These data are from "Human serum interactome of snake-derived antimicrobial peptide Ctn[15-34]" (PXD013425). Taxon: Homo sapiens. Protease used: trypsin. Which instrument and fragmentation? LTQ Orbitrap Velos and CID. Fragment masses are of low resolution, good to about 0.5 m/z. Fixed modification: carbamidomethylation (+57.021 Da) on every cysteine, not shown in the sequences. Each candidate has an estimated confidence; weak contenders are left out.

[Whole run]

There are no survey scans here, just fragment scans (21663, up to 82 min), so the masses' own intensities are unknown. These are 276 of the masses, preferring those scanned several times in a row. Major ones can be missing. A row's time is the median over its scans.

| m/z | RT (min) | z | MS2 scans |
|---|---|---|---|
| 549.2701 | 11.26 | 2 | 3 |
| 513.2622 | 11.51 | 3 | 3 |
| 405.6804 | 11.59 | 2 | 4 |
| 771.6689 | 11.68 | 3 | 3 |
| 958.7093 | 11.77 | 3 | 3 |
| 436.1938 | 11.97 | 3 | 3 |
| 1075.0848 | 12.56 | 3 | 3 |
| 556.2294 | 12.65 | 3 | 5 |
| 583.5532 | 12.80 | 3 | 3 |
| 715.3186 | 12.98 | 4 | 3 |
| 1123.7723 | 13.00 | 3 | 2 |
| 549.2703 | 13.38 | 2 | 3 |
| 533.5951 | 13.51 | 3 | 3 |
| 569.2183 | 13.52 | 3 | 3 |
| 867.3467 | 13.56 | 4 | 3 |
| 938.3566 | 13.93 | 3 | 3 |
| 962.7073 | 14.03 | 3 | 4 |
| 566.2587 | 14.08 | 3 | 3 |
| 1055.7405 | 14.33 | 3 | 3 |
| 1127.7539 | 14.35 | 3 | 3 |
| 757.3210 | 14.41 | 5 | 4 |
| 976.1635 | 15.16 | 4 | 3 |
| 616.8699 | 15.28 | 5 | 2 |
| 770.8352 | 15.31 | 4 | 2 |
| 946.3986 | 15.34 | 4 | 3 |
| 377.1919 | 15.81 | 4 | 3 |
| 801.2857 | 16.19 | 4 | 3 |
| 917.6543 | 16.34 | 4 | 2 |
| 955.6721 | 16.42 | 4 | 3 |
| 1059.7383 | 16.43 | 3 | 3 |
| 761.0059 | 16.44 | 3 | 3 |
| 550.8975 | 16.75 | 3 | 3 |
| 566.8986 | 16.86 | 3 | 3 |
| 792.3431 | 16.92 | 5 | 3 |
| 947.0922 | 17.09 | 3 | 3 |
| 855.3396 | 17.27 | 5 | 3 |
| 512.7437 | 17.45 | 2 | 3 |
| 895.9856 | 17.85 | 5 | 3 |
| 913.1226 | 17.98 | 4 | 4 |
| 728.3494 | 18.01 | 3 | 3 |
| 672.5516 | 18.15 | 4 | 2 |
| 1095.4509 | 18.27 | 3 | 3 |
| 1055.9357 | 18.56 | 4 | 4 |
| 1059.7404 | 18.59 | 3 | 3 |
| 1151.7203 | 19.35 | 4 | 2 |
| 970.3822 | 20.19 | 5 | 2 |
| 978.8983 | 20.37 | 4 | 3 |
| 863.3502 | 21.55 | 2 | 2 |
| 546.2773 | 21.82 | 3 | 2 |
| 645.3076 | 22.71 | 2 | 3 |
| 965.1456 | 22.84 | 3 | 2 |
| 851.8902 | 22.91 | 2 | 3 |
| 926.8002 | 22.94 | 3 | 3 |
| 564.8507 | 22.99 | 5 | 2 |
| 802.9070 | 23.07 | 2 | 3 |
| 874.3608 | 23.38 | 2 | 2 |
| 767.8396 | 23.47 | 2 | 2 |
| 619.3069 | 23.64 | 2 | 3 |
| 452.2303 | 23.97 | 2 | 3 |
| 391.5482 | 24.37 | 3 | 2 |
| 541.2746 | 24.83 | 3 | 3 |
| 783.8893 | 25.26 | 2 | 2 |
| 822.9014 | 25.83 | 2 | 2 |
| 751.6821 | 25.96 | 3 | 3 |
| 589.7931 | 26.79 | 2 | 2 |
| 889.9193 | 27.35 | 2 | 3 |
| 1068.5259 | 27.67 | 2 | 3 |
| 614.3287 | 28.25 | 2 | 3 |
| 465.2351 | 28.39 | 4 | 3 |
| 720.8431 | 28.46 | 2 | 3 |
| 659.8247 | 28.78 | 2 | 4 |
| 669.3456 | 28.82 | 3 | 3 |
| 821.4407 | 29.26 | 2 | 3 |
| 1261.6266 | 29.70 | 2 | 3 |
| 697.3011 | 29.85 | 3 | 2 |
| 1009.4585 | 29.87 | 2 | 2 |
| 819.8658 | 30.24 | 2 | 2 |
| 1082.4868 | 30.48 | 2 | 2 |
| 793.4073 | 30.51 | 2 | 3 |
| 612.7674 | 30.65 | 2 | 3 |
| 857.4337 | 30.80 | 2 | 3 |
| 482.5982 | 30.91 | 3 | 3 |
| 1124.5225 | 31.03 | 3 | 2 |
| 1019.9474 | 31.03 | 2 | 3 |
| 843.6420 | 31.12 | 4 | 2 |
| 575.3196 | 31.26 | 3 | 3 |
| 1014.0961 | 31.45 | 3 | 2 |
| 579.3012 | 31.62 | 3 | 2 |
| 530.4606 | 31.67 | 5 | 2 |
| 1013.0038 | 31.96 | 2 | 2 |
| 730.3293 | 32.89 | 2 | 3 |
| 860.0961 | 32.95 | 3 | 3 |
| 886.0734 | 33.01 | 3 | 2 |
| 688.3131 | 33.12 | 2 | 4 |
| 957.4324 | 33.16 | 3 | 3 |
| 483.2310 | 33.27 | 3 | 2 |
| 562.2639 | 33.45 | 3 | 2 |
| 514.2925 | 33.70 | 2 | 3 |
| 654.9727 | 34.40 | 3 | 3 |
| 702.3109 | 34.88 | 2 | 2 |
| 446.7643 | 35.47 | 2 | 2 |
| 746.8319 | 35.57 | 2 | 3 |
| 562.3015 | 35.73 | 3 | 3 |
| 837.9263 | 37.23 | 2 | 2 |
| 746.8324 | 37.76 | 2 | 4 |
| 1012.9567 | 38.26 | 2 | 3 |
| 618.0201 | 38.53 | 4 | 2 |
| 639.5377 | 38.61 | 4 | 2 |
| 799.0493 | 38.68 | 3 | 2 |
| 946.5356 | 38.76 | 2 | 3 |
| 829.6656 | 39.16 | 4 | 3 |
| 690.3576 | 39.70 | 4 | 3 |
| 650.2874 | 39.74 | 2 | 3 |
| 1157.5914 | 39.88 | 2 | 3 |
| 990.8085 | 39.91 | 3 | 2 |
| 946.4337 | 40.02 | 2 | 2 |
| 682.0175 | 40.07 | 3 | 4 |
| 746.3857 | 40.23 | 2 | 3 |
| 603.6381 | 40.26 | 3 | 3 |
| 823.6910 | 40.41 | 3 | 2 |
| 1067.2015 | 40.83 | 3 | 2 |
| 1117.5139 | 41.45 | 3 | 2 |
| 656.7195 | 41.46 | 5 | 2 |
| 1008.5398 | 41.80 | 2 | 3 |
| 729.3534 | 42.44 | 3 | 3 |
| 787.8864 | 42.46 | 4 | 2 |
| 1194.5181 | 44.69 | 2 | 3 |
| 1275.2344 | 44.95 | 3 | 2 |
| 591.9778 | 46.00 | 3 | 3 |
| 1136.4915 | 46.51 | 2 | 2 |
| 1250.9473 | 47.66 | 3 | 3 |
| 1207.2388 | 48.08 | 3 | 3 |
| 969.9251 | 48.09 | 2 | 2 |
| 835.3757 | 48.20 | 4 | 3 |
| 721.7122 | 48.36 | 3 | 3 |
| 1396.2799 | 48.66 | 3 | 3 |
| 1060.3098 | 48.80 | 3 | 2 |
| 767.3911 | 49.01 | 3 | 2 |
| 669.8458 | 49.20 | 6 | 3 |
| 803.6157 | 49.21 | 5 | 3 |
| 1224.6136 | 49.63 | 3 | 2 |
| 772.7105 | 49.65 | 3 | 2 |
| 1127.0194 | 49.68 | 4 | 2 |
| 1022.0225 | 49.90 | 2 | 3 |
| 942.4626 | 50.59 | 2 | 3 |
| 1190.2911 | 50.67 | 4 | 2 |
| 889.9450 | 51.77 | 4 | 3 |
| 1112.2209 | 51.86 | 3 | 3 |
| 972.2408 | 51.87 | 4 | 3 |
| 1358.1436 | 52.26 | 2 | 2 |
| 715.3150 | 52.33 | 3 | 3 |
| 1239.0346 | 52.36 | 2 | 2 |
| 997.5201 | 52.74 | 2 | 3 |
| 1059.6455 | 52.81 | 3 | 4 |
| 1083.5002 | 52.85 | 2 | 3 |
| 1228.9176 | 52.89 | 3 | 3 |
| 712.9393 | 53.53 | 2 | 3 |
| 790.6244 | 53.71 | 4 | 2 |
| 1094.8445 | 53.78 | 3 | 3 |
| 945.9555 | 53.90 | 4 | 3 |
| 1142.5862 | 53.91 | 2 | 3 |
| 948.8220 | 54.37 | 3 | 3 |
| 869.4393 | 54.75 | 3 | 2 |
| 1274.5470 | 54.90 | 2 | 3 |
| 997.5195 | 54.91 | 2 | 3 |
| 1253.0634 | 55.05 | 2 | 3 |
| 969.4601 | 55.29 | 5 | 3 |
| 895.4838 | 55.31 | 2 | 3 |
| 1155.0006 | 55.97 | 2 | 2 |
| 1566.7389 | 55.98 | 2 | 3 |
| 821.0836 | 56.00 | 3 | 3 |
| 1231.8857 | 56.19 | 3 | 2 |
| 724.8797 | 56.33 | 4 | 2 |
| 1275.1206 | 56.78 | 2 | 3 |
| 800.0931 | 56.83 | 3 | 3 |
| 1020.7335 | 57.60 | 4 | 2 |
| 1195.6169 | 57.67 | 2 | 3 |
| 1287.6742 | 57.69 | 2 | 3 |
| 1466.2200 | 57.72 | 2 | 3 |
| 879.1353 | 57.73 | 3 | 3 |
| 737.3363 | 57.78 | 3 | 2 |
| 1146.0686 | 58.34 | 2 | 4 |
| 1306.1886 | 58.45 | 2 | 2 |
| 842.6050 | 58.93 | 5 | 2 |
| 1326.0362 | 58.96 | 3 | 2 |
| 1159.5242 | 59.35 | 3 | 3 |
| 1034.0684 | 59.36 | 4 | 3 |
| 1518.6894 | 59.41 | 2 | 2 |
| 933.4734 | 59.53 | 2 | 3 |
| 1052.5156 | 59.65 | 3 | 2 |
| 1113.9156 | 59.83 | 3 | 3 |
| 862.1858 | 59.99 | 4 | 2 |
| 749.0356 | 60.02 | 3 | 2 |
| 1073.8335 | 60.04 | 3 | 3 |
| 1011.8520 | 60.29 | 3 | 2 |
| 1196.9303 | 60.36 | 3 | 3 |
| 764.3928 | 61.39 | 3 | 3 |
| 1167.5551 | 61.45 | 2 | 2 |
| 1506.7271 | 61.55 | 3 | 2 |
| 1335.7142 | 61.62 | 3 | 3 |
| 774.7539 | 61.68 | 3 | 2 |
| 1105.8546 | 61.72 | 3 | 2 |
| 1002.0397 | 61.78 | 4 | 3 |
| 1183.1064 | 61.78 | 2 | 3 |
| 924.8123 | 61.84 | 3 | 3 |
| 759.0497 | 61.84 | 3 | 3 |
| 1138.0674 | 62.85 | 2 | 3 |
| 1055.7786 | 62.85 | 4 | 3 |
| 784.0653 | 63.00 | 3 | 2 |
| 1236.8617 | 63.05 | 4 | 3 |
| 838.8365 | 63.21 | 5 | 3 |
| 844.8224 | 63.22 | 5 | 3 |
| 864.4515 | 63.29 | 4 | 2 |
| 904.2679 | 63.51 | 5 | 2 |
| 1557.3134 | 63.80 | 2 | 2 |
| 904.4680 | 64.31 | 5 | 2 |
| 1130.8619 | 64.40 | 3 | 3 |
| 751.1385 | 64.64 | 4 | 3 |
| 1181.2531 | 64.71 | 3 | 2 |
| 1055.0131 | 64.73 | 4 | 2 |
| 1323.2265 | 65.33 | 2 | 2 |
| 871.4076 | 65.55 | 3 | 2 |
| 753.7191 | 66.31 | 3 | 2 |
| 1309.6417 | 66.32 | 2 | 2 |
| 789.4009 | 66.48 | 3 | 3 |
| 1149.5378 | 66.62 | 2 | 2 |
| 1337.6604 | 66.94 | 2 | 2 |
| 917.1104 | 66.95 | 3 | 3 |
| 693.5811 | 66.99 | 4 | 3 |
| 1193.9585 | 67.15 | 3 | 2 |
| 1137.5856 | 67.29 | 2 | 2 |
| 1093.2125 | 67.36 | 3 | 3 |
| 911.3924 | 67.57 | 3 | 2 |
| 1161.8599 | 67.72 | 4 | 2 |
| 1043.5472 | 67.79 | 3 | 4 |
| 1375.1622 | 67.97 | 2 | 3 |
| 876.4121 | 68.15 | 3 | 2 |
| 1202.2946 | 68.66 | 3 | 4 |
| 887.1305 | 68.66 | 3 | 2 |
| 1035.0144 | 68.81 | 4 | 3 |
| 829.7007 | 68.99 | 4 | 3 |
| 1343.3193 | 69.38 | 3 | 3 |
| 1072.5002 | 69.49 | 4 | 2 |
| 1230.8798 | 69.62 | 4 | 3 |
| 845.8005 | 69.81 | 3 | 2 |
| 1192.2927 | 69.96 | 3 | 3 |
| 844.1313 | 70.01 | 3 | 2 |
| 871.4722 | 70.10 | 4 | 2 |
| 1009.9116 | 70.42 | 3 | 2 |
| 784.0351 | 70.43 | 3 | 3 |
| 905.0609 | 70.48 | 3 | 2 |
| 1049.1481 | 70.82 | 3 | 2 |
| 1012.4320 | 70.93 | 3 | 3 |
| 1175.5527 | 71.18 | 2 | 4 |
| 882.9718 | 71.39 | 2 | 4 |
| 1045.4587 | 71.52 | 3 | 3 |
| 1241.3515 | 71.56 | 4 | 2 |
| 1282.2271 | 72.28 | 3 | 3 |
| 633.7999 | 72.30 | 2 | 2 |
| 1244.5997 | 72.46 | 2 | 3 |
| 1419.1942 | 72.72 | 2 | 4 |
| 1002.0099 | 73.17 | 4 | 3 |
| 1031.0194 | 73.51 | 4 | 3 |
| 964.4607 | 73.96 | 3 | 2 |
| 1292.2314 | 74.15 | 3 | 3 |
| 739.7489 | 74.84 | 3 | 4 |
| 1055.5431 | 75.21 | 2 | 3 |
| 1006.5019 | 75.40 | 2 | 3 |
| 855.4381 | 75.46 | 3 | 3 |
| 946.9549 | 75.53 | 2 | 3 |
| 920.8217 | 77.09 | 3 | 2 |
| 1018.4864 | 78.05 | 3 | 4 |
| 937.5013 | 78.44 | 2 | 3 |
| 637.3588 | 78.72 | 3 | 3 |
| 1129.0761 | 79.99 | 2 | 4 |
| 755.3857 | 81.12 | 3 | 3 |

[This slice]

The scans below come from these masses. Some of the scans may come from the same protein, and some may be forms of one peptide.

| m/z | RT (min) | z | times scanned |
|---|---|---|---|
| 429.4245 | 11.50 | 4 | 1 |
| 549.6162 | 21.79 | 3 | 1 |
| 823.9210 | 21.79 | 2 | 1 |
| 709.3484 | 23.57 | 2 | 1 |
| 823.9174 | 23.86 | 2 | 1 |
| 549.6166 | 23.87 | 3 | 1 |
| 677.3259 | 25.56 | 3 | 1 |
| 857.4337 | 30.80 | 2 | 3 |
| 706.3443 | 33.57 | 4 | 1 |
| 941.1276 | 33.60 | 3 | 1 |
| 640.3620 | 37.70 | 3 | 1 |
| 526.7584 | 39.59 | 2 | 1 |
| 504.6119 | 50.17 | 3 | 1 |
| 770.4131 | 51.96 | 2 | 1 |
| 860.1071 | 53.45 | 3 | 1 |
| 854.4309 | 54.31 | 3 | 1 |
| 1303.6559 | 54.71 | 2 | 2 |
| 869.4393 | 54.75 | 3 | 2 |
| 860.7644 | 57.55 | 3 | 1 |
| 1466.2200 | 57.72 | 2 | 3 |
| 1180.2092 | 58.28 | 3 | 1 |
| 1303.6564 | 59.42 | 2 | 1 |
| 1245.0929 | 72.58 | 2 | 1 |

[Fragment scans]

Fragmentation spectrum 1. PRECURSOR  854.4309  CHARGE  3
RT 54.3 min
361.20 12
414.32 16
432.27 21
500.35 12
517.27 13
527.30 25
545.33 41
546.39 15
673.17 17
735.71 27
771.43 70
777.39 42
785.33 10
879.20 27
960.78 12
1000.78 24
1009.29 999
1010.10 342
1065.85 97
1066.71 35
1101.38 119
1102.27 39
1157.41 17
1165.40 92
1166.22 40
Assignments:
y8+ 1000.78
y13++ 735.71
y16++ 879.20
y18++ 1009.29
y19++ 1065.85
y20++ 1101.38
y21++ 1165.40
b3+ 361.20
b4+ 432.27
b5+ 545.33
b5-H2O+ 527.30
b5+ M+1 546.39
Proposed peptide: TMQALPYSTVGN(-nh3)SNNYLHLSVLR
Chance of being right: 15%
Other candidates: TMQALPYSTVGNSN(-nh3)NYLHLSVLR (10%); TMQALPYSTVGNSNN(-nh3)YLHLSVLR (10%)
Positional isomers that this scan does not fully resolve.

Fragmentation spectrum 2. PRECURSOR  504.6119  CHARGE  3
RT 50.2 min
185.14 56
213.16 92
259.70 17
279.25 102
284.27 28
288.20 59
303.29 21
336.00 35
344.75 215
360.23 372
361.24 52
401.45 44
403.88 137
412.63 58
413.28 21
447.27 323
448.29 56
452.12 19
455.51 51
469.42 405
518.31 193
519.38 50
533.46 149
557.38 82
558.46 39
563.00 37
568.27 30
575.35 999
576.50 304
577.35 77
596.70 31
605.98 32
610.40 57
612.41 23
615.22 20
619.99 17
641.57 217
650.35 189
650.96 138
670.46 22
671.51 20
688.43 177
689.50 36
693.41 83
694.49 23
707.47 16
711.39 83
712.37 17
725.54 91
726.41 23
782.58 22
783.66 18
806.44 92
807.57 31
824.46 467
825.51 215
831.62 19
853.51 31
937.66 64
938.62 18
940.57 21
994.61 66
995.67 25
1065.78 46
Assignments:
y2+ 303.29
y3+ 360.23
y5+ 518.31
y6+ 575.35
y6++ 288.20
y7+ 688.43
y7++ 344.75
y8++ 401.45
y12++ 650.35
b2+ 213.16
b3+ 284.27
b5+ 610.40
b6+ 711.39
b7+ 824.46
b8+ 937.66
b8++ 469.42
b9+ 994.61
y6-H2O+ 557.38
y12-H2O++ 641.57
b6-H2O+ 693.41
b7-H2O+ 806.44
b7-H2O++ 403.88
a2+ 185.14
y4+ or b4+ 447.27
y10++ or b10++ 533.46
y3+ M+1 361.24
y5+ M+1 519.38
y6-H2O+ M+1 558.46
y6+ M+1 576.50
y7+ M+1 689.50
b6-H2O+ M+1 694.49
b6+ M+1 712.37
b7-H2O+ M+1 807.57
b7+ M+1 825.51
b8+ M+1 938.62
b9+ M+1 995.67
Proposed peptide: LVAYYTLIGASGQR
Chance of being right: 99%
Other candidates: nothing close

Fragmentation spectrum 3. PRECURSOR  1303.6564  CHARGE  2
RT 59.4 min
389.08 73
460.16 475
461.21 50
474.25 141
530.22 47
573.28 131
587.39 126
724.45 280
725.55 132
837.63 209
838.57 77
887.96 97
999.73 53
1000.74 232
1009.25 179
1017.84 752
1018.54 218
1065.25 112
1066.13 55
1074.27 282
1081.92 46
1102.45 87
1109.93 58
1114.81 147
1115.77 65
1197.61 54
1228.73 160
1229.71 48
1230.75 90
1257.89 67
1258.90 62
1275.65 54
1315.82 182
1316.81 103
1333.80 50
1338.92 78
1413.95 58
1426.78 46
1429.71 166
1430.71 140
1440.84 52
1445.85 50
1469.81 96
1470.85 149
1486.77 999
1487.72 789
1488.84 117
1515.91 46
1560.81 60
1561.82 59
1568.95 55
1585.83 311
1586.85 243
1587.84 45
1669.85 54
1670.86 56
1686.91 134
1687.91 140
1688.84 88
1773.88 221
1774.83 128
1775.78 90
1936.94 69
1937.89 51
Assignments:
y4+ 474.25
y5+ 587.39
y6+ 724.45
y7+ 837.63
y8+ 1000.74
y9+ 1114.81
y10+ 1228.73
y11+ 1315.82
y12+ 1429.71
y13+ 1486.77
y14+ 1585.83
y15+ 1686.91
y16+ 1773.88
y16++ 887.96
y17+ 1936.94
y18++ 1017.84
y19++ 1074.27
b3+ 389.08
b4+ 460.16
b5+ 573.28
y13-NH3+ 1469.81
y14-NH3+ 1568.95
y15-NH3+ 1669.85
y19-H2O++ 1065.25
b10-H2O+ 1102.45
b4+ M+1 461.21
y6+ M+1 725.55
y7+ M+1 838.57
y9+ M+1 1115.77
y10+ M+1 1229.71
y11+ M+1 1316.81
y12+ M+1 1430.71
y13+ M+1 1487.72
y14+ M+1 1586.85
y15-NH3+ M+1 1670.86
y15+ M+1 1687.91
y16+ M+1 1774.83
y17+ M+1 1937.89
Proposed peptide: (fo)-TMQALPYSTVGNSNNYLHLSVLR
Chance of being right: 65%
Other candidates: T(fo)MQALPYSTVGNSNNYLHLSVLR (20%)
Positional isomers that this scan does not fully resolve.

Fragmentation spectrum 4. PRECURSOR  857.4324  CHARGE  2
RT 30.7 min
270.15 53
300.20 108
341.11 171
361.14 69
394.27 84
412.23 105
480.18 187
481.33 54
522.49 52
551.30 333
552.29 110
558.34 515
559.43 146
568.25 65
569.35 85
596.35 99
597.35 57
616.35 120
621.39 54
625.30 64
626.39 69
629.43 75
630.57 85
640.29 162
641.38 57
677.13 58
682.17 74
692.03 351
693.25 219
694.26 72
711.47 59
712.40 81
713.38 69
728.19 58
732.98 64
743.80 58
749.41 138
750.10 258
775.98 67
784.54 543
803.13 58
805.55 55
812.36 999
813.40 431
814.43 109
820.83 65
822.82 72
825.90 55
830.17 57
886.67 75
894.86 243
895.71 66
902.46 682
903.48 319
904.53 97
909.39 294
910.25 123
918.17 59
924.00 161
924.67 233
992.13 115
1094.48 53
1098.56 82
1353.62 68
Assignments:
y3+ 361.14
y7+ 805.55
y8+ 902.46
y10+ 1098.56
y12++ 692.03
y13++ 749.41
b5+ 616.35
b7+ 812.36
b8+ 909.39
b10+ 1094.48
b12+ 1353.62
b14++ 784.54
y7-H2O++ 394.27
b7+ M+1 813.40
y8+ M+1 903.48
b8+ M+1 910.25
Proposed peptide: SEDRQPVPGQQMTLK
Chance of being right: 99%
Other candidates: nothing close

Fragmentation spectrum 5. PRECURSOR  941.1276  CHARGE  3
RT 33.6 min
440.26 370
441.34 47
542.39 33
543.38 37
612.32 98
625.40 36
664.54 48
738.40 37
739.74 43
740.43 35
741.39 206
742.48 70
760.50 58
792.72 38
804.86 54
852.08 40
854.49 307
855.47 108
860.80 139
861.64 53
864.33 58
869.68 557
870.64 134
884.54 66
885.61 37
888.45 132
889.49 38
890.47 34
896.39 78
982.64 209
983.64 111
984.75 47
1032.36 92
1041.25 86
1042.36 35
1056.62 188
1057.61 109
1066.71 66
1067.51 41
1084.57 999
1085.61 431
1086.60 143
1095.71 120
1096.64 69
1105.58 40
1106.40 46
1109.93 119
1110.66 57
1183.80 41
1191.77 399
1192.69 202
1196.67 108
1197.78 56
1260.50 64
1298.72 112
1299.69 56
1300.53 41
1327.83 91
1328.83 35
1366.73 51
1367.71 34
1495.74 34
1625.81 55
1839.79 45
Assignments:
y4+ 440.26
y6+ 612.32
y7+ 741.39
y8+ 854.49
y9+ 982.64
y10+ 1095.71
y11+ 1196.67
y12+ 1327.83
y12++ 664.54
y14++ 792.72
y16++ 869.68
y20++ 1109.93
b7+ 760.50
b8+ 888.45
b10+ 1084.57
b13+ 1366.73
b15+ 1625.81
b17+ 1839.79
b19++ 1041.25
b20++ 1105.58
b22++ 1191.77
a10+ 1056.62
y16-H2O++ or y16-NH3++ 860.80
y4+ M+1 441.34
y7+ M+1 742.48
y8+ M+1 855.47
b8+ M+1 889.49
y9+ M+1 983.64
b10+ M+1 1085.61
y11+ M+1 1197.78
y12+ M+1 1328.83
Proposed peptide: SGQSEDRQPVPGQQMTLKIEGDHGAR
Chance of being right: 99%
Other candidates: nothing close

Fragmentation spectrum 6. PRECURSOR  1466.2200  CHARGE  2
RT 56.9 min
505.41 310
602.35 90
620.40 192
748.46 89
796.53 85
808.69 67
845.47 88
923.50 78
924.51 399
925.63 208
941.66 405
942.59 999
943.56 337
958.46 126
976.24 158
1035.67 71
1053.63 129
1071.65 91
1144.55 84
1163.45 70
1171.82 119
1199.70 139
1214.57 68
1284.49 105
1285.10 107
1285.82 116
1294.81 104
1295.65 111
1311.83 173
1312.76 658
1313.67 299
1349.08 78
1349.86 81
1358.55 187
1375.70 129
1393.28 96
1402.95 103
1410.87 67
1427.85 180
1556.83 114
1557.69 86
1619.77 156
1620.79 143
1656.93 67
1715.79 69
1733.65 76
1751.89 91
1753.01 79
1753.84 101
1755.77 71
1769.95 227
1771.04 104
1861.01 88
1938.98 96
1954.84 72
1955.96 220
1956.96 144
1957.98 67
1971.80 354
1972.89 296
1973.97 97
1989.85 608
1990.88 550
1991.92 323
Assignments:
y5+ 505.41
y6+ 620.40
y7+ 748.46
y9+ 942.59
y10+ 1071.65
y11+ 1199.70
y12+ 1312.76
y13+ 1427.85
y14+ 1556.83
y16+ 1769.95
y17+ 1955.96
y20++ 1171.82
b11+ 1375.70
b13+ 1619.77
b15+ 1861.01
b16+ 1989.85
b24++ 1393.28
y6-H2O+ 602.35
y10-H2O+ 1053.63
y12-H2O+ 1294.81
y13-NH3+ 1410.87
y16-H2O+ 1751.89
y17-NH3+ 1938.98
y23-H2O++ 1349.08
b8-H2O+ 958.46
b9-H2O+ 1144.55
b14-NH3+ 1715.79
y8+ or b7-H2O+ 845.47
b11-NH3+ or y23++ 1358.55
y9+ M+1 943.56
y12+ M+1 1313.67
y14+ M+1 1557.69
b13+ M+1 1620.79
y16+ M+1 1771.04
y17+ M+1 1956.96
b16+ M+1 1990.88
Proposed peptide: SEFPESWLWNVEDLKEPPKN(deam)GISTK
Chance of being right: 95%
Other candidates: nothing close

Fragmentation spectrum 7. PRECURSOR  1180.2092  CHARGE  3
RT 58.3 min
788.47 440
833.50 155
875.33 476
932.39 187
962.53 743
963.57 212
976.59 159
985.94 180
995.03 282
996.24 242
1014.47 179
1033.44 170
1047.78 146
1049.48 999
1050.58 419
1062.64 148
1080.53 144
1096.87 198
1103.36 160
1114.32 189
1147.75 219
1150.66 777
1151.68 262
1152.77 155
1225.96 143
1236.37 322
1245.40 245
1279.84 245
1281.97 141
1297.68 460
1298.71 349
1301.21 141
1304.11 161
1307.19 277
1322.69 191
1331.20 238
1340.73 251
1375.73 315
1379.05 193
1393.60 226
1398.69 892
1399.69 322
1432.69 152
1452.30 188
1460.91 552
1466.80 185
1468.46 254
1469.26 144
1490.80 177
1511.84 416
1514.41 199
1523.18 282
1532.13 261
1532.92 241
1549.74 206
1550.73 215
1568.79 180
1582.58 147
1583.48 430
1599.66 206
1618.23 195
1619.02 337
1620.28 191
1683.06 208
Assignments:
y7+ 788.47
y9+ 962.53
y10+ 1049.48
y11+ 1150.66
y12+ 1297.68
y13+ 1398.69
y14+ 1511.84
y15+ 1568.79
y19++ 995.03
y29++ 1460.91
y32+++ 1080.53
b13+ 1322.69
b14+ 1393.60
b16+ 1549.74
b25++ 1245.40
b28++ 1375.73
b30++ 1468.46
b33++ 1618.23
b15-H2O+ 1432.69
b20-H2O++ 976.59
b25-H2O++ 1236.37
y9+ M+1 963.57
y10+ M+1 1050.58
y11+ M+1 1151.68
y12+ M+1 1298.71
y13+ M+1 1399.69
Proposed peptide: ADIGCTPGSGKDYAGVFSDAGLTFTSSSGQQTAQR isolated at M+1
Chance of being right: 80%
Other candidates: nothing close

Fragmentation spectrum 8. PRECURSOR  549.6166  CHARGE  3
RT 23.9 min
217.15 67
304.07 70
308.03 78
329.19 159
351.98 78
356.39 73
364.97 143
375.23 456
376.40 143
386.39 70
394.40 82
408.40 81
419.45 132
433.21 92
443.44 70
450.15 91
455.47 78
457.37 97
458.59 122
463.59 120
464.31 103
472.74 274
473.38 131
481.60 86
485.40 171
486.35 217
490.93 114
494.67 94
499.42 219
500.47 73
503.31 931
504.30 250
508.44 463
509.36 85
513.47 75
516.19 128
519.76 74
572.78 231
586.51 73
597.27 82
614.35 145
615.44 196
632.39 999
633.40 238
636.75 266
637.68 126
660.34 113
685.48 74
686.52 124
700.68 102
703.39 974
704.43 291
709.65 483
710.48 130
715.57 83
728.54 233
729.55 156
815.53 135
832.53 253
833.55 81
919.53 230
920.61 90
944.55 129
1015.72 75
Assignments:
y3+ 375.23
y4+ 503.31
y5+ 632.39
y6+ 703.39
y7+ 832.53
y8+ 919.53
y12++ 709.65
b4+ 486.35
b5+ 615.44
b6+ 728.54
b6++ 364.97
b7+ 815.53
b8+ 944.55
b8++ 472.74
b9+ 1015.72
b9++ 508.44
y5-H2O+ 614.35
y6-H2O+ 685.48
b9-H2O++ 499.42
y3+ M+1 376.40
y4+ M+1 504.30
y5+ M+1 633.40
y6+ M+1 704.43
y7+ M+1 833.55
y8+ M+1 920.61
Proposed peptide: TKKQELSEAEQAT(fo)R
Chance of being right: 85%
Other candidates: nothing close

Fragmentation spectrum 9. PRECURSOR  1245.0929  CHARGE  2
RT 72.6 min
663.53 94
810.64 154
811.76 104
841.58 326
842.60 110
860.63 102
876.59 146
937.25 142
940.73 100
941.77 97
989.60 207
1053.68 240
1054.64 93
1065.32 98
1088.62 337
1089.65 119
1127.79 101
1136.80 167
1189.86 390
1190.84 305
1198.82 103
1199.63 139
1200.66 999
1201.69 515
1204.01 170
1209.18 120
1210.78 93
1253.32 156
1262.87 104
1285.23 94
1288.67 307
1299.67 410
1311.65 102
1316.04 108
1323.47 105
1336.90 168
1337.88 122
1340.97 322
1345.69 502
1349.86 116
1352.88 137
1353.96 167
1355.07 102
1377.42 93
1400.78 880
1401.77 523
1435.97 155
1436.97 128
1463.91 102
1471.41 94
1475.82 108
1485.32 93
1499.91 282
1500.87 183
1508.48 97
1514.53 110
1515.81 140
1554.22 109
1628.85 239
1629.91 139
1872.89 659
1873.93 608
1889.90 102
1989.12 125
Assignments:
y5+ 663.53
y6+ 810.64
y8+ 1053.68
y9+ 1200.66
y10+ 1299.67
y11+ 1400.78
y12+ 1499.91
y13+ 1628.85
y15+ 1872.89
y15++ 937.25
b8+ 860.63
b9+ 989.60
b10+ 1088.62
b11+ 1189.86
b12+ 1288.67
y6+ M+1 811.76
y8+ M+1 1054.64
b10+ M+1 1089.65
b11+ M+1 1190.84
y9+ M+1 1201.69
y11+ M+1 1401.77
y12+ M+1 1500.87
y13+ M+1 1629.91
y15+ M+1 1873.93
Proposed peptide: GICVADPFEVTVM(ox)QDFFIDLR isolated at M+1
Chance of being right: 85%
Other candidates: nothing close

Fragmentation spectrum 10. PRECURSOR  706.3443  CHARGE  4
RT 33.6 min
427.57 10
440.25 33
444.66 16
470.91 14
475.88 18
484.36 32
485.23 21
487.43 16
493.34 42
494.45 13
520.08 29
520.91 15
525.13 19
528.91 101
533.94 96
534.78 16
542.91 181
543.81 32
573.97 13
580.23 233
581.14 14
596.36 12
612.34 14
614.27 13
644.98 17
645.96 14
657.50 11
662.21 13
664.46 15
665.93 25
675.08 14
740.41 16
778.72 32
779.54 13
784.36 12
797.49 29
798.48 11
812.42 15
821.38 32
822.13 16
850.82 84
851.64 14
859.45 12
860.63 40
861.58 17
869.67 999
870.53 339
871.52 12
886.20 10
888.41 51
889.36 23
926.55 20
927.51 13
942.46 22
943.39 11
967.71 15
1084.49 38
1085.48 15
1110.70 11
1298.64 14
Assignments:
y4+ 440.25
y14+++ 528.91
y15++ 821.38
y16++ 869.67
y16+++ 580.23
y23+++ 850.82
b8+ 888.41
b9++ 493.34
b10+ 1084.49
b10++ 542.91
b10-H2O++ 533.94
b8+ M+1 889.36
b10+ M+1 1085.48
Proposed peptide: SGQSEDRQPVPGQQ(deam)MTLKIEGDHGAR
Chance of being right: 30%
Other candidates: SGQSEDRQPVPGQQMTLKIEGDHGAR isolated at M+1 (30%); SGQSEDRQPVPGQ(deam)QMTLKIEGDHGAR (30%)

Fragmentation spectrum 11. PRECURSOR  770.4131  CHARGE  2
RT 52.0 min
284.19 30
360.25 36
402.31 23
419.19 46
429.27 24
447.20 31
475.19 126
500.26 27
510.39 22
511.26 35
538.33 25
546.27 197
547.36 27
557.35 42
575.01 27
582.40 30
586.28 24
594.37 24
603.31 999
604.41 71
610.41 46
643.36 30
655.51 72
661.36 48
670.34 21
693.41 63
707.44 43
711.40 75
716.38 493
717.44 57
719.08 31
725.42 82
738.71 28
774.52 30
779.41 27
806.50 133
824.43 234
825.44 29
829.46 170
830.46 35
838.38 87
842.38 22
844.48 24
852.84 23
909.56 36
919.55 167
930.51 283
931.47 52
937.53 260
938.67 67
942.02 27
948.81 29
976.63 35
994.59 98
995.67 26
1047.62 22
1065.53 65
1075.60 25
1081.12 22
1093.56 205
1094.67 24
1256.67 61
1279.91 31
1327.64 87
Against scan 2, this peptide measures about 28.00 Da heavier. The peaks in common include scan 2's b3+, b5+, b6+, b7+, b8+, b9+ and y3+. Moved by the same mass: scan 2's y5+ to 546.27, y6+ to 603.31, y7+ to 716.38.
Assignments:
y3+ 360.25
y4+ 475.19
y5+ 546.27
y6+ 603.31
y7+ 716.38
y8+ 829.46
y9+ 930.51
y10+ 1093.56
y11+ 1256.67
y12+ 1327.64
b3+ 284.19
b4+ 447.20
b5+ 610.41
b6+ 711.40
b7+ 824.43
b8+ 937.53
b9+ 994.59
b10+ 1065.53
y6-NH3+ 586.28
y10-H2O+ 1075.60
b4-H2O+ 429.27
b6-H2O+ 693.41
b7-H2O+ 806.50
b8-H2O+ 919.55
b9-H2O+ 976.63
b10-H2O+ 1047.62
a4+ 419.19
a5+ 582.40
a8+ 909.56
y6+ M+1 604.41
y7+ M+1 717.44
b7+ M+1 825.44
y8+ M+1 830.46
y9+ M+1 931.47
b8+ M+1 938.67
b9+ M+1 995.67
y10+ M+1 1094.67
Proposed peptide: LVAYYTLIGAS(fo)GQR
Chance of being right: 90%
Other candidates: nothing close

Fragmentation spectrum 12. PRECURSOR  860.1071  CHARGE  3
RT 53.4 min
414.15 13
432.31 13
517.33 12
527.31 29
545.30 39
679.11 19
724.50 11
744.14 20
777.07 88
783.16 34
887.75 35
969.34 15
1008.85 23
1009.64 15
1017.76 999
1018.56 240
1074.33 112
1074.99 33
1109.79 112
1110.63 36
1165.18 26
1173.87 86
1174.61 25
Assignments:
y6+ 724.50
y13++ 744.14
y16++ 887.75
y18++ 1017.76
y19++ 1074.33
y20++ 1109.79
y21++ 1173.87
y21+++ 783.16
b4+ 432.31
b5+ 545.30
y21-H2O+++ 777.07
b5-H2O+ 527.31
Proposed peptide: TMQALPYSTVGNSNNYLHLSVLR
Chance of being right: 90%
Other candidates: nothing close

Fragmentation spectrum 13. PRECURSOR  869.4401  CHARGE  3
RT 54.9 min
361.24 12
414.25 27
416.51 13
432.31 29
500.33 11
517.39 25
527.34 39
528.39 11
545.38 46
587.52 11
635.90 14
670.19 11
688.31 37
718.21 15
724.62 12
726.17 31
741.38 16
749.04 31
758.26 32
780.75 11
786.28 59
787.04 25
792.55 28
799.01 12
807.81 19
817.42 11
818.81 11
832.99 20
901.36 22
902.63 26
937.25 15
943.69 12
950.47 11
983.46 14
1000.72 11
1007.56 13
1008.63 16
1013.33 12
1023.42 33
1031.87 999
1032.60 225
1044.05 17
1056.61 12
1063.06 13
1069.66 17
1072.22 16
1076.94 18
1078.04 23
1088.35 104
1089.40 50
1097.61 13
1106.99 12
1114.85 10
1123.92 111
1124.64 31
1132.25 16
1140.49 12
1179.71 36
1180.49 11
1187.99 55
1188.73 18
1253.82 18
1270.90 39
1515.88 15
Relative to scan 12, this peptide measures about 28.00 Da heavier. Shared peaks include scan 12's b4+ and b5+. Moved by the same mass, divided by the ion's charge: that scan's y13++ to 758.26, y16++ to 901.36, y18++ to 1031.87, y19++ to 1088.35, y20++ to 1123.92.
Assignments:
y13++ 758.26
y16++ 901.36
y18++ 1031.87
y18+++ 688.31
y19++ 1088.35
y20++ 1123.92
y21++ 1187.99
b4+ 432.31
b5+ 545.38
y13-H2O++ 749.04
b4-H2O+ 414.25
b5-H2O+ 527.34
b5-H2O+ M+1 528.39
Proposed peptide: TMQALPYSTVGNS(fo)NNYLHLSVLR
Chance of being right: 60%
Other candidates: TMQALPYS(fo)TVGNSNNYLHLSVLR (20%); TMQALPYST(fo)VGNSNNYLHLSVLR (5%)
Positional isomers that this scan does not fully resolve.

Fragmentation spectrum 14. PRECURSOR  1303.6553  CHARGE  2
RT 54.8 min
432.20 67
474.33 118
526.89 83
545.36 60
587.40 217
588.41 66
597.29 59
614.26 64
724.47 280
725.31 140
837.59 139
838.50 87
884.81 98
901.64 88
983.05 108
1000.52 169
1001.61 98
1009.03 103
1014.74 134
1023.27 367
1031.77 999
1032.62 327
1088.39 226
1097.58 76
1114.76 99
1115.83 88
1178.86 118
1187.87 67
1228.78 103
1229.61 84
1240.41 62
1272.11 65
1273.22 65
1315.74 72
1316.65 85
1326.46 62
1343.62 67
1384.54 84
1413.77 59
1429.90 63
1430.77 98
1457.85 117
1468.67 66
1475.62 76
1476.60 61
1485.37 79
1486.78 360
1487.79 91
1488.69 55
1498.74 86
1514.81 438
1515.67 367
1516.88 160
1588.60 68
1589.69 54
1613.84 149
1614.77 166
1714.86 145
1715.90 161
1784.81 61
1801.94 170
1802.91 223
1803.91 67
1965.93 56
Against scan 12, the neutral mass is about 28.00 Da heavier. The peaks in common include scan 12's b4+, b5+ and y6+. Moved by the same mass, divided by the ion's charge: that scan's y16++ to 901.64, y18++ to 1031.77, y19++ to 1088.39, y21++ to 1187.87.
Assignments:
y4+ 474.33
y5+ 587.40
y6+ 724.47
y7+ 837.59
y8+ 1000.52
y10+ 1228.78
y11+ 1343.62
y12+ 1457.85
y13+ 1514.81
y14+ 1613.84
y15+ 1714.86
y16+ 1801.94
y16++ 901.64
y17++ 983.05
y18++ 1031.77
y19++ 1088.39
y21++ 1187.87
b4+ 432.20
b5+ 545.36
y9-NH3+ 1097.58
y16-NH3+ 1784.81
y21-H2O++ 1178.86
b14-NH3+ 1475.62
b15-H2O+ 1588.60
a6+ 614.26
y9+ or y20-H2O++ 1114.76
y5+ M+1 588.41
y6+ M+1 725.31
y7+ M+1 838.50
y8+ M+1 1001.61
y10+ M+1 1229.61
b14-NH3+ M+1 1476.60
y13+ M+1 1515.67
y14+ M+1 1614.77
y15+ M+1 1715.90
y16+ M+1 1802.91
Proposed peptide: TMQALPYSTVGNS(fo)NNYLHLSVLR
Chance of being right: 80%
Other candidates: nothing close

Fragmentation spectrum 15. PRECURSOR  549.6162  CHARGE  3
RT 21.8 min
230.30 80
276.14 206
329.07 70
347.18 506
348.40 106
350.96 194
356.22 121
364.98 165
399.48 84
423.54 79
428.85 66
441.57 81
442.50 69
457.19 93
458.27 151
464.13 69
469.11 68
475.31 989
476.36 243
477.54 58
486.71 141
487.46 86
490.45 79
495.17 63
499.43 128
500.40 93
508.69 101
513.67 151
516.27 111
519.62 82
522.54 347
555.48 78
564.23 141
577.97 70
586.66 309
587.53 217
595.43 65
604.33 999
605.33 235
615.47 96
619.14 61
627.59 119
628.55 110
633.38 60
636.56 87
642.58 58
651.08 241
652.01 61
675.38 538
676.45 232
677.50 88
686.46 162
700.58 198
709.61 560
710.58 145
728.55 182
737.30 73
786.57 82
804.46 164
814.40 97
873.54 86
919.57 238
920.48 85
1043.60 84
Same precursor as scan 8, but 2 min earlier. A modification may sit on another residue here, which would move the fragments between the two sites. The peaks in common include that scan's b5+, b6+, b6++, y8+ and y12++.
Assignments:
y2+ 276.14
y3+ 347.18
y4+ 475.31
y5+ 604.33
y6+ 675.38
y7+ 804.46
y8+ 919.57
y12++ 709.61
b2+ 230.30
b5+ 615.47
b6+ 728.55
b6++ 364.98
b8++ 486.71
b9+ 1043.60
b9++ 522.54
b10++ 586.66
b11++ 651.08
b12++ 686.46
b13++ 737.30
b10-H2O++ 577.97
y4+ M+1 476.36
y5+ M+1 605.33
y6+ M+1 676.45
y8+ M+1 920.48
Proposed peptide: TKKQELS(fo)EAEQATR
Chance of being right: 85%
Other candidates: nothing close

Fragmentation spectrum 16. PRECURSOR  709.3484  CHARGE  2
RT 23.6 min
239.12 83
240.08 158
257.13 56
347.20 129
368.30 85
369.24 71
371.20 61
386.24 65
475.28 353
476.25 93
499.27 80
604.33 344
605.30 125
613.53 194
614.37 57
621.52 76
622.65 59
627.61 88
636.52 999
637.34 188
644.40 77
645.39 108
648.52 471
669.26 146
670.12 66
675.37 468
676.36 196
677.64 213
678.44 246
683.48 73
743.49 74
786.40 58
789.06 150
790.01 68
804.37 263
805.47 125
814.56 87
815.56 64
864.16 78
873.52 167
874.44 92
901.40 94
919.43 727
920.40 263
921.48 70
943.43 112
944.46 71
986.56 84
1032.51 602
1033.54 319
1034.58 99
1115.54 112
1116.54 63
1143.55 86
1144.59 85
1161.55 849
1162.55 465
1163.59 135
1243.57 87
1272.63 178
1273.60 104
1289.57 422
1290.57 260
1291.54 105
Against scan 15, the neutral mass is about 229.14 Da lighter. Shared peaks include scan 15's y3+, y4+, y5+, y6+, y7+ and y8+. Shifted by that mass: that scan's b5+ to 386.24 (b3+ here), b6+ to 499.27 (b4+ here).
Assignments:
y3+ 347.20
y4+ 475.28
y5+ 604.33
y6+ 675.37
y7+ 804.37
y8+ 919.43
y9+ 1032.51
y10+ 1161.55
y11+ 1289.57
y11++ 645.39
b2+ 257.13
b3+ 386.24
b4+ 499.27
b5+ 614.37
b6+ 743.49
b8+ 943.43
b11+ 1243.57
y8-H2O+ 901.40
y10-H2O+ 1143.55
y11-NH3+ 1272.63
y11-H2O++ 636.52
b2-H2O+ 239.12
b2-NH3+ 240.08
b3-H2O+ 368.30
y4+ M+1 476.25
y5+ M+1 605.30
y6+ M+1 676.36
y7+ M+1 805.47
y8+ M+1 920.40
b8+ M+1 944.46
y9+ M+1 1033.54
y10+ M+1 1162.55
y11-NH3+ M+1 1273.60
y11+ M+1 1290.57
Proposed peptide: KQELS(fo)EAEQATR
Chance of being right: 90%
Other candidates: nothing close

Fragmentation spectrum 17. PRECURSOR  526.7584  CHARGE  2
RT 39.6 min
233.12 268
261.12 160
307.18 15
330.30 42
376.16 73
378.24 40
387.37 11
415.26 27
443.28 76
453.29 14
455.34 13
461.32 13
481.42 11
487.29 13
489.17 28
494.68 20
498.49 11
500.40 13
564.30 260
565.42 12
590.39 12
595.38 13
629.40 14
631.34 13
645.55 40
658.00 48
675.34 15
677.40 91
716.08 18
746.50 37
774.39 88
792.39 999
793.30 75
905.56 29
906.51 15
Assignments:
y3+ 378.24
y5+ 564.30
y6+ 677.40
y7+ 792.39
y8+ 905.56
b2+ 261.12
b3+ 376.16
b7+ 746.50
y6-H2O++ 330.30
y7-H2O+ 774.39
a2+ 233.12
y5+ M+1 565.42
y7+ M+1 793.30
Proposed peptide: FIS(fo)LGEACK
Chance of being right: 90%
Other candidates: nothing close

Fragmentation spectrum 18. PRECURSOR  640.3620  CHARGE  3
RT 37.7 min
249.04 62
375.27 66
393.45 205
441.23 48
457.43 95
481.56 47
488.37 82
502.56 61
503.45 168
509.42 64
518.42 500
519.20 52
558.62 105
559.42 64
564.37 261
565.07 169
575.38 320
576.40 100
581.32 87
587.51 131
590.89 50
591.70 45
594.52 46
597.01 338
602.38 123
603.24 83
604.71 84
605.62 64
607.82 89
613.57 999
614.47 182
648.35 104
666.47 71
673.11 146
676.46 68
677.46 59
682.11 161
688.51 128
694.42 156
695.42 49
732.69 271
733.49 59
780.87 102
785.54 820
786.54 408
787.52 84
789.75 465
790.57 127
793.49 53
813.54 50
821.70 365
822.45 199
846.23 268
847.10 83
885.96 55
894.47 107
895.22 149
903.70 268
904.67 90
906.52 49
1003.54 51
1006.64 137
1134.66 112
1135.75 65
Assignments:
y3+ 375.27
y4+ 488.37
y5+ 575.38
y6+ 688.51
y7+ 785.54
y7++ 393.45
y8++ 457.43
y10++ 565.07
y11++ 613.57
y12++ 682.11
y13++ 732.69
y14++ 789.75
y15++ 846.23
y16++ 903.70
b6+ 694.42
b9+ 1006.64
b10+ 1134.66
b6-H2O+ 676.46
a6+ 666.47
b12++ or y12-H2O++ 673.11
y5+ M+1 576.40
b6+ M+1 695.42
y7+ M+1 786.54
b10+ M+1 1135.75
Proposed peptide: LS(fo)INTHPSQKPLSITVR
Chance of being right: 85%
Other candidates: nothing close

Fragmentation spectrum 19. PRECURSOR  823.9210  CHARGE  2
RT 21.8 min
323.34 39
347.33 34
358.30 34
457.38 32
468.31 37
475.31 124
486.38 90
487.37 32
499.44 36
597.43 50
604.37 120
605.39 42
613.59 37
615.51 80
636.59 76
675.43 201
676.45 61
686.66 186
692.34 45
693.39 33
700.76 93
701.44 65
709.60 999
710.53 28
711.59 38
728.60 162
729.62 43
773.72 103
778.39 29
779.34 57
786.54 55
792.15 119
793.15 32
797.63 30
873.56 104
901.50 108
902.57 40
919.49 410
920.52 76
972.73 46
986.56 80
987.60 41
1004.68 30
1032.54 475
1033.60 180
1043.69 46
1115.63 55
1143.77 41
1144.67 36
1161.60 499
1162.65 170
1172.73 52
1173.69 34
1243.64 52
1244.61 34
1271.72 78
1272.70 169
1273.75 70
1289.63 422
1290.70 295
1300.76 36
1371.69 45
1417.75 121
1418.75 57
The same neutral mass as scan 8, at another charge, but 2 min earlier. A modification may sit on another residue here, which would move the fragments between the two sites. The peaks in common include that scan's b4+, b5+, b6+, y8+ and y12++.
Assignments:
y3+ 347.33
y4+ 475.31
y5+ 604.37
y6+ 675.43
y8+ 919.49
y9+ 1032.54
y10+ 1161.60
y11+ 1289.63
y12+ 1417.75
y12++ 709.60
y13++ 773.72
b3+ 358.30
b4+ 486.38
b5+ 615.51
b6+ 728.60
b9+ 1043.69
b10+ 1172.73
b11+ 1300.76
b12+ 1371.69
b12++ 686.66
y4-H2O+ 457.38
y7-H2O+ 786.54
y8-H2O+ 901.50
y11-H2O+ 1271.72
b4-H2O+ 468.31
b5-H2O+ 597.43
b6-NH3+ 711.59
a11+ or y11-NH3+ 1272.70
b4+ M+1 487.37
y5+ M+1 605.39
y6+ M+1 676.45
b6+ M+1 729.62
y8-H2O+ M+1 902.57
y8+ M+1 920.52
y9+ M+1 1033.60
y10+ M+1 1162.65
b10+ M+1 1173.69
y11+ M+1 1290.70
y12+ M+1 1418.75
Proposed peptide: TKKQELS(fo)EAEQATR
Chance of being right: 85%
Other candidates: nothing close

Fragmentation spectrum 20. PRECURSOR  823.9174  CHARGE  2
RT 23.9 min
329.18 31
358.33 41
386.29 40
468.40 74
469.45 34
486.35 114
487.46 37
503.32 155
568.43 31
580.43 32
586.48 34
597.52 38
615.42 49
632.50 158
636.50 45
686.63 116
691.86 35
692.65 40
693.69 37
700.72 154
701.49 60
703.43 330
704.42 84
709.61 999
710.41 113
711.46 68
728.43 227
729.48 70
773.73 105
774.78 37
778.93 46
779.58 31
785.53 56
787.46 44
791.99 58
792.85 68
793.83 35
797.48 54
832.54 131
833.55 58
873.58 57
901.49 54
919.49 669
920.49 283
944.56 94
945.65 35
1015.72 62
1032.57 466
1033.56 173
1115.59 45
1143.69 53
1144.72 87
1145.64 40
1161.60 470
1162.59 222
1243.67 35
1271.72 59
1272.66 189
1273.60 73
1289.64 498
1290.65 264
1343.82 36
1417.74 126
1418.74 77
Same neutral mass as scan 15, at another charge, but 2 min later. A modification may sit on another residue here, which would move the fragments between the two sites. Shared peaks include that scan's b5+, b6+, y8+ and y12++.
Assignments:
y4+ 503.32
y5+ 632.50
y6+ 703.43
y7+ 832.54
y8+ 919.49
y9+ 1032.57
y10+ 1161.60
y11+ 1289.64
y12+ 1417.74
y12++ 709.61
y13++ 773.73
b3+ 358.33
b4+ 486.35
b5+ 615.42
b6+ 728.43
b8+ 944.56
b9+ 1015.72
b10+ 1144.72
b11+ 1272.66
b12+ 1343.82
y8-H2O+ 901.49
y10-H2O+ 1143.69
y11-H2O+ 1271.72
b4-H2O+ 468.40
b5-H2O+ 597.52
b7-H2O+ 797.48
b4+ M+1 487.46
y6+ M+1 704.42
b6+ M+1 729.48
y7+ M+1 833.55
y8+ M+1 920.49
b8+ M+1 945.65
y9+ M+1 1033.56
b10+ M+1 1145.64
y10+ M+1 1162.59
b11+ M+1 1273.60
y11+ M+1 1290.65
y12+ M+1 1418.74
Proposed peptide: TKKQELSEAEQAT(fo)R
Chance of being right: 85%
Other candidates: nothing close

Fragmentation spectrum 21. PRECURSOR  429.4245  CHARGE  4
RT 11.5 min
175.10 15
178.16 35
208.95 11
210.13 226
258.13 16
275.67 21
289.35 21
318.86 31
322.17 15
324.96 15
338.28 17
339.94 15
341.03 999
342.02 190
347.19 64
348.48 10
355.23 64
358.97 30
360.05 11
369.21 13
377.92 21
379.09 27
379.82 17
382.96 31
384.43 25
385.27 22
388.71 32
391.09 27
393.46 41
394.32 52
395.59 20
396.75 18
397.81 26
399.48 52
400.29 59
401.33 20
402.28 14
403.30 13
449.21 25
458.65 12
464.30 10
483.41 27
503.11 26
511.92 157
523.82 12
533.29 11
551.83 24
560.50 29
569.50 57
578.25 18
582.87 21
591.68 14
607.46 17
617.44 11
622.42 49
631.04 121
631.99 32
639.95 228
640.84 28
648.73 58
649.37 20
Assignments:
y3++ 210.13
y7++ 483.41
y8++ 511.92
b10-H2O++ 639.95
Proposed peptide: KCCEDGM(ox)RENPM(ox)R
Chance of being right: 99%
Other candidates: nothing close

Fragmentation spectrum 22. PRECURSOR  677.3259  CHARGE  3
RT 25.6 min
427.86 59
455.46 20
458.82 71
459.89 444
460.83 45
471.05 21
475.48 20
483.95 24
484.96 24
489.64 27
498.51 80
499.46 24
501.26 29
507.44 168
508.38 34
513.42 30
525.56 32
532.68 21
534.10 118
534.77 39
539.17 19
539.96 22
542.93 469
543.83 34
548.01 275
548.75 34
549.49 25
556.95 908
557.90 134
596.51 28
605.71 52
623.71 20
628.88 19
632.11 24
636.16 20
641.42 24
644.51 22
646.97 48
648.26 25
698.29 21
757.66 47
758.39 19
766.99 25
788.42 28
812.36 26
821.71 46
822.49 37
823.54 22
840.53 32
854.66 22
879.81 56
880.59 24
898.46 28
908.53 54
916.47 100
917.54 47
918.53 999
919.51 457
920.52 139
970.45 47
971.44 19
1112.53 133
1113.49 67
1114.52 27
Assignments:
y8+ 918.53
y8++ 459.89
b7+ 788.42
b8+ 916.47
b9++ 507.44
b10+ 1112.53
b10++ 556.95
b8-H2O+ 898.46
b9-H2O++ 498.51
b10-H2O++ 548.01
b8+ M+1 917.54
y8+ M+1 919.51
b10+ M+1 1113.49
Proposed peptide: SGQS(fo)EDRQPVPGQQM(ox)TLK
Chance of being right: 60%
Other candidates: S(fo)GQSEDRQPVPGQQM(ox)TLK (15%); (fo)-SGQSEDRQPVPGQQM(ox)TLK (10%)
Positional isomers that this scan does not fully resolve.

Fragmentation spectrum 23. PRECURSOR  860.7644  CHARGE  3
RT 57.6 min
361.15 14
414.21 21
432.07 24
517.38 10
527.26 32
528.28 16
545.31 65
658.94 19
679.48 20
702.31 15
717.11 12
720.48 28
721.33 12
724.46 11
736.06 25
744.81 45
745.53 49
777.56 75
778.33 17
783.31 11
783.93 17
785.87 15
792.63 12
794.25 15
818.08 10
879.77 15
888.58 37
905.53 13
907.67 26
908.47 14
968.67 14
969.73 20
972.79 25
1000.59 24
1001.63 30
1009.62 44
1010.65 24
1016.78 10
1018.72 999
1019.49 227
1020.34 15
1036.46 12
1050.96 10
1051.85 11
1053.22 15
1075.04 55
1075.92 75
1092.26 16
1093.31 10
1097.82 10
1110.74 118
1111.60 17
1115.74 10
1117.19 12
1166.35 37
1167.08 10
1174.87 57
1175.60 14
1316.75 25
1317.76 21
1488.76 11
Assignments:
y8+ 1000.59
y11+ 1316.75
y13++ 744.81
y16++ 888.58
y18++ 1018.72
y18+++ 679.48
y19++ 1075.04
y20++ 1110.74
y21++ 1174.87
b4+ 432.07
b5+ 545.31
y13-H2O++ 736.06
y18-H2O++ 1009.62
b4-H2O+ 414.21
b5-H2O+ 527.26
y11+ M+1 1317.76
Proposed peptide: TMQALPYSTVGN(deam)SNN(deam)YLHLSVLR
Chance of being right: 60%
Other candidates: TMQALPYSTVGN(deam)SN(deam)NYLHLSVLR (15%); TMQALPYSTVGNSN(deam)N(deam)YLHLSVLR (15%)
Positional isomers that this scan does not fully resolve.

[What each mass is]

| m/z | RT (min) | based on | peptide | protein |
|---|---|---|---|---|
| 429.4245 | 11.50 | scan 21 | KCCEDGM(ox)RENPM(ox)R | C3 |
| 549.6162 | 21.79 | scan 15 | TKKQELS(fo)EAEQATR | C3 |
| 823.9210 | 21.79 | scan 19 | TKKQELS(fo)EAEQATR | C3 |
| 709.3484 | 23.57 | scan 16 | KQELS(fo)EAEQATR | C3 |
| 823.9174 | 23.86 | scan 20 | TKKQELSEAEQAT(fo)R | C3 |
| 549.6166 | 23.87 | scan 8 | TKKQELSEAEQAT(fo)R | C3 |
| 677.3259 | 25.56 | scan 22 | SGQS(fo)EDRQPVPGQQM(ox)TLK (site uncertain) | C3 |
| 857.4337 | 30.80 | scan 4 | SEDRQPVPGQQMTLK | C3 |
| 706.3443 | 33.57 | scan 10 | SGQSEDRQPVPGQQ(deam)MTLKIEGDHGAR (modification uncertain) | C3 |
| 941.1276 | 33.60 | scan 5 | SGQSEDRQPVPGQQMTLKIEGDHGAR | C3 |
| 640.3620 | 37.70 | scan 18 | LS(fo)INTHPSQKPLSITVR | C3 |
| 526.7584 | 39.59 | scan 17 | FIS(fo)LGEACK | C3 |
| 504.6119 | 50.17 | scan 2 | LVAYYTLIGASGQR | C3 |
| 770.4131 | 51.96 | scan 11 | LVAYYTLIGAS(fo)GQR | C3 |
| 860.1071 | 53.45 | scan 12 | TMQALPYSTVGNSNNYLHLSVLR | C3 |
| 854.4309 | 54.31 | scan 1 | TMQALPYSTVGN(-nh3)SNNYLHLSVLR (only a guess) | C3, if the peptide is right |
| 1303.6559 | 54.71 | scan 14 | TMQALPYSTVGNS(fo)NNYLHLSVLR (uncertain) | C3, if the peptide is right |
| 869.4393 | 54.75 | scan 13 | TMQALPYSTVGNS(fo)NNYLHLSVLR (site uncertain) | C3 |
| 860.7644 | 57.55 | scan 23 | TMQALPYSTVGN(deam)SNN(deam)YLHLSVLR (site uncertain) | C3 |
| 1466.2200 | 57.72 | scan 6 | SEFPESWLWNVEDLKEPPKN(deam)GISTK | C3 |
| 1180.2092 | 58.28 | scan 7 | ADIGCTPGSGKDYAGVFSDAGLTFTSSSGQQTAQR isolated at M+1 (uncertain) | C3, if the peptide is right |
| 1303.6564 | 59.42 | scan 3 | (fo)-TMQALPYSTVGNSNNYLHLSVLR (site uncertain) | C3 |
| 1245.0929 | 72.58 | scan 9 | GICVADPFEVTVM(ox)QDFFIDLR isolated at M+1 | C3 |

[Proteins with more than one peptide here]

- Scans 2, 3, 4, 5, 6, 8, 9, 10, 11, 12, 13, 15, 16, 17, 18, 19, 20, 21, 22 and 23: 12 peptides of Complement C3 (C3, P01024). These scans cover residues 409-462, 531-544, 567-592, 692-704, 713-721, 765-789 and 814-834 of its 1663 residues. Scans 1, 7 and 14 may belong here too.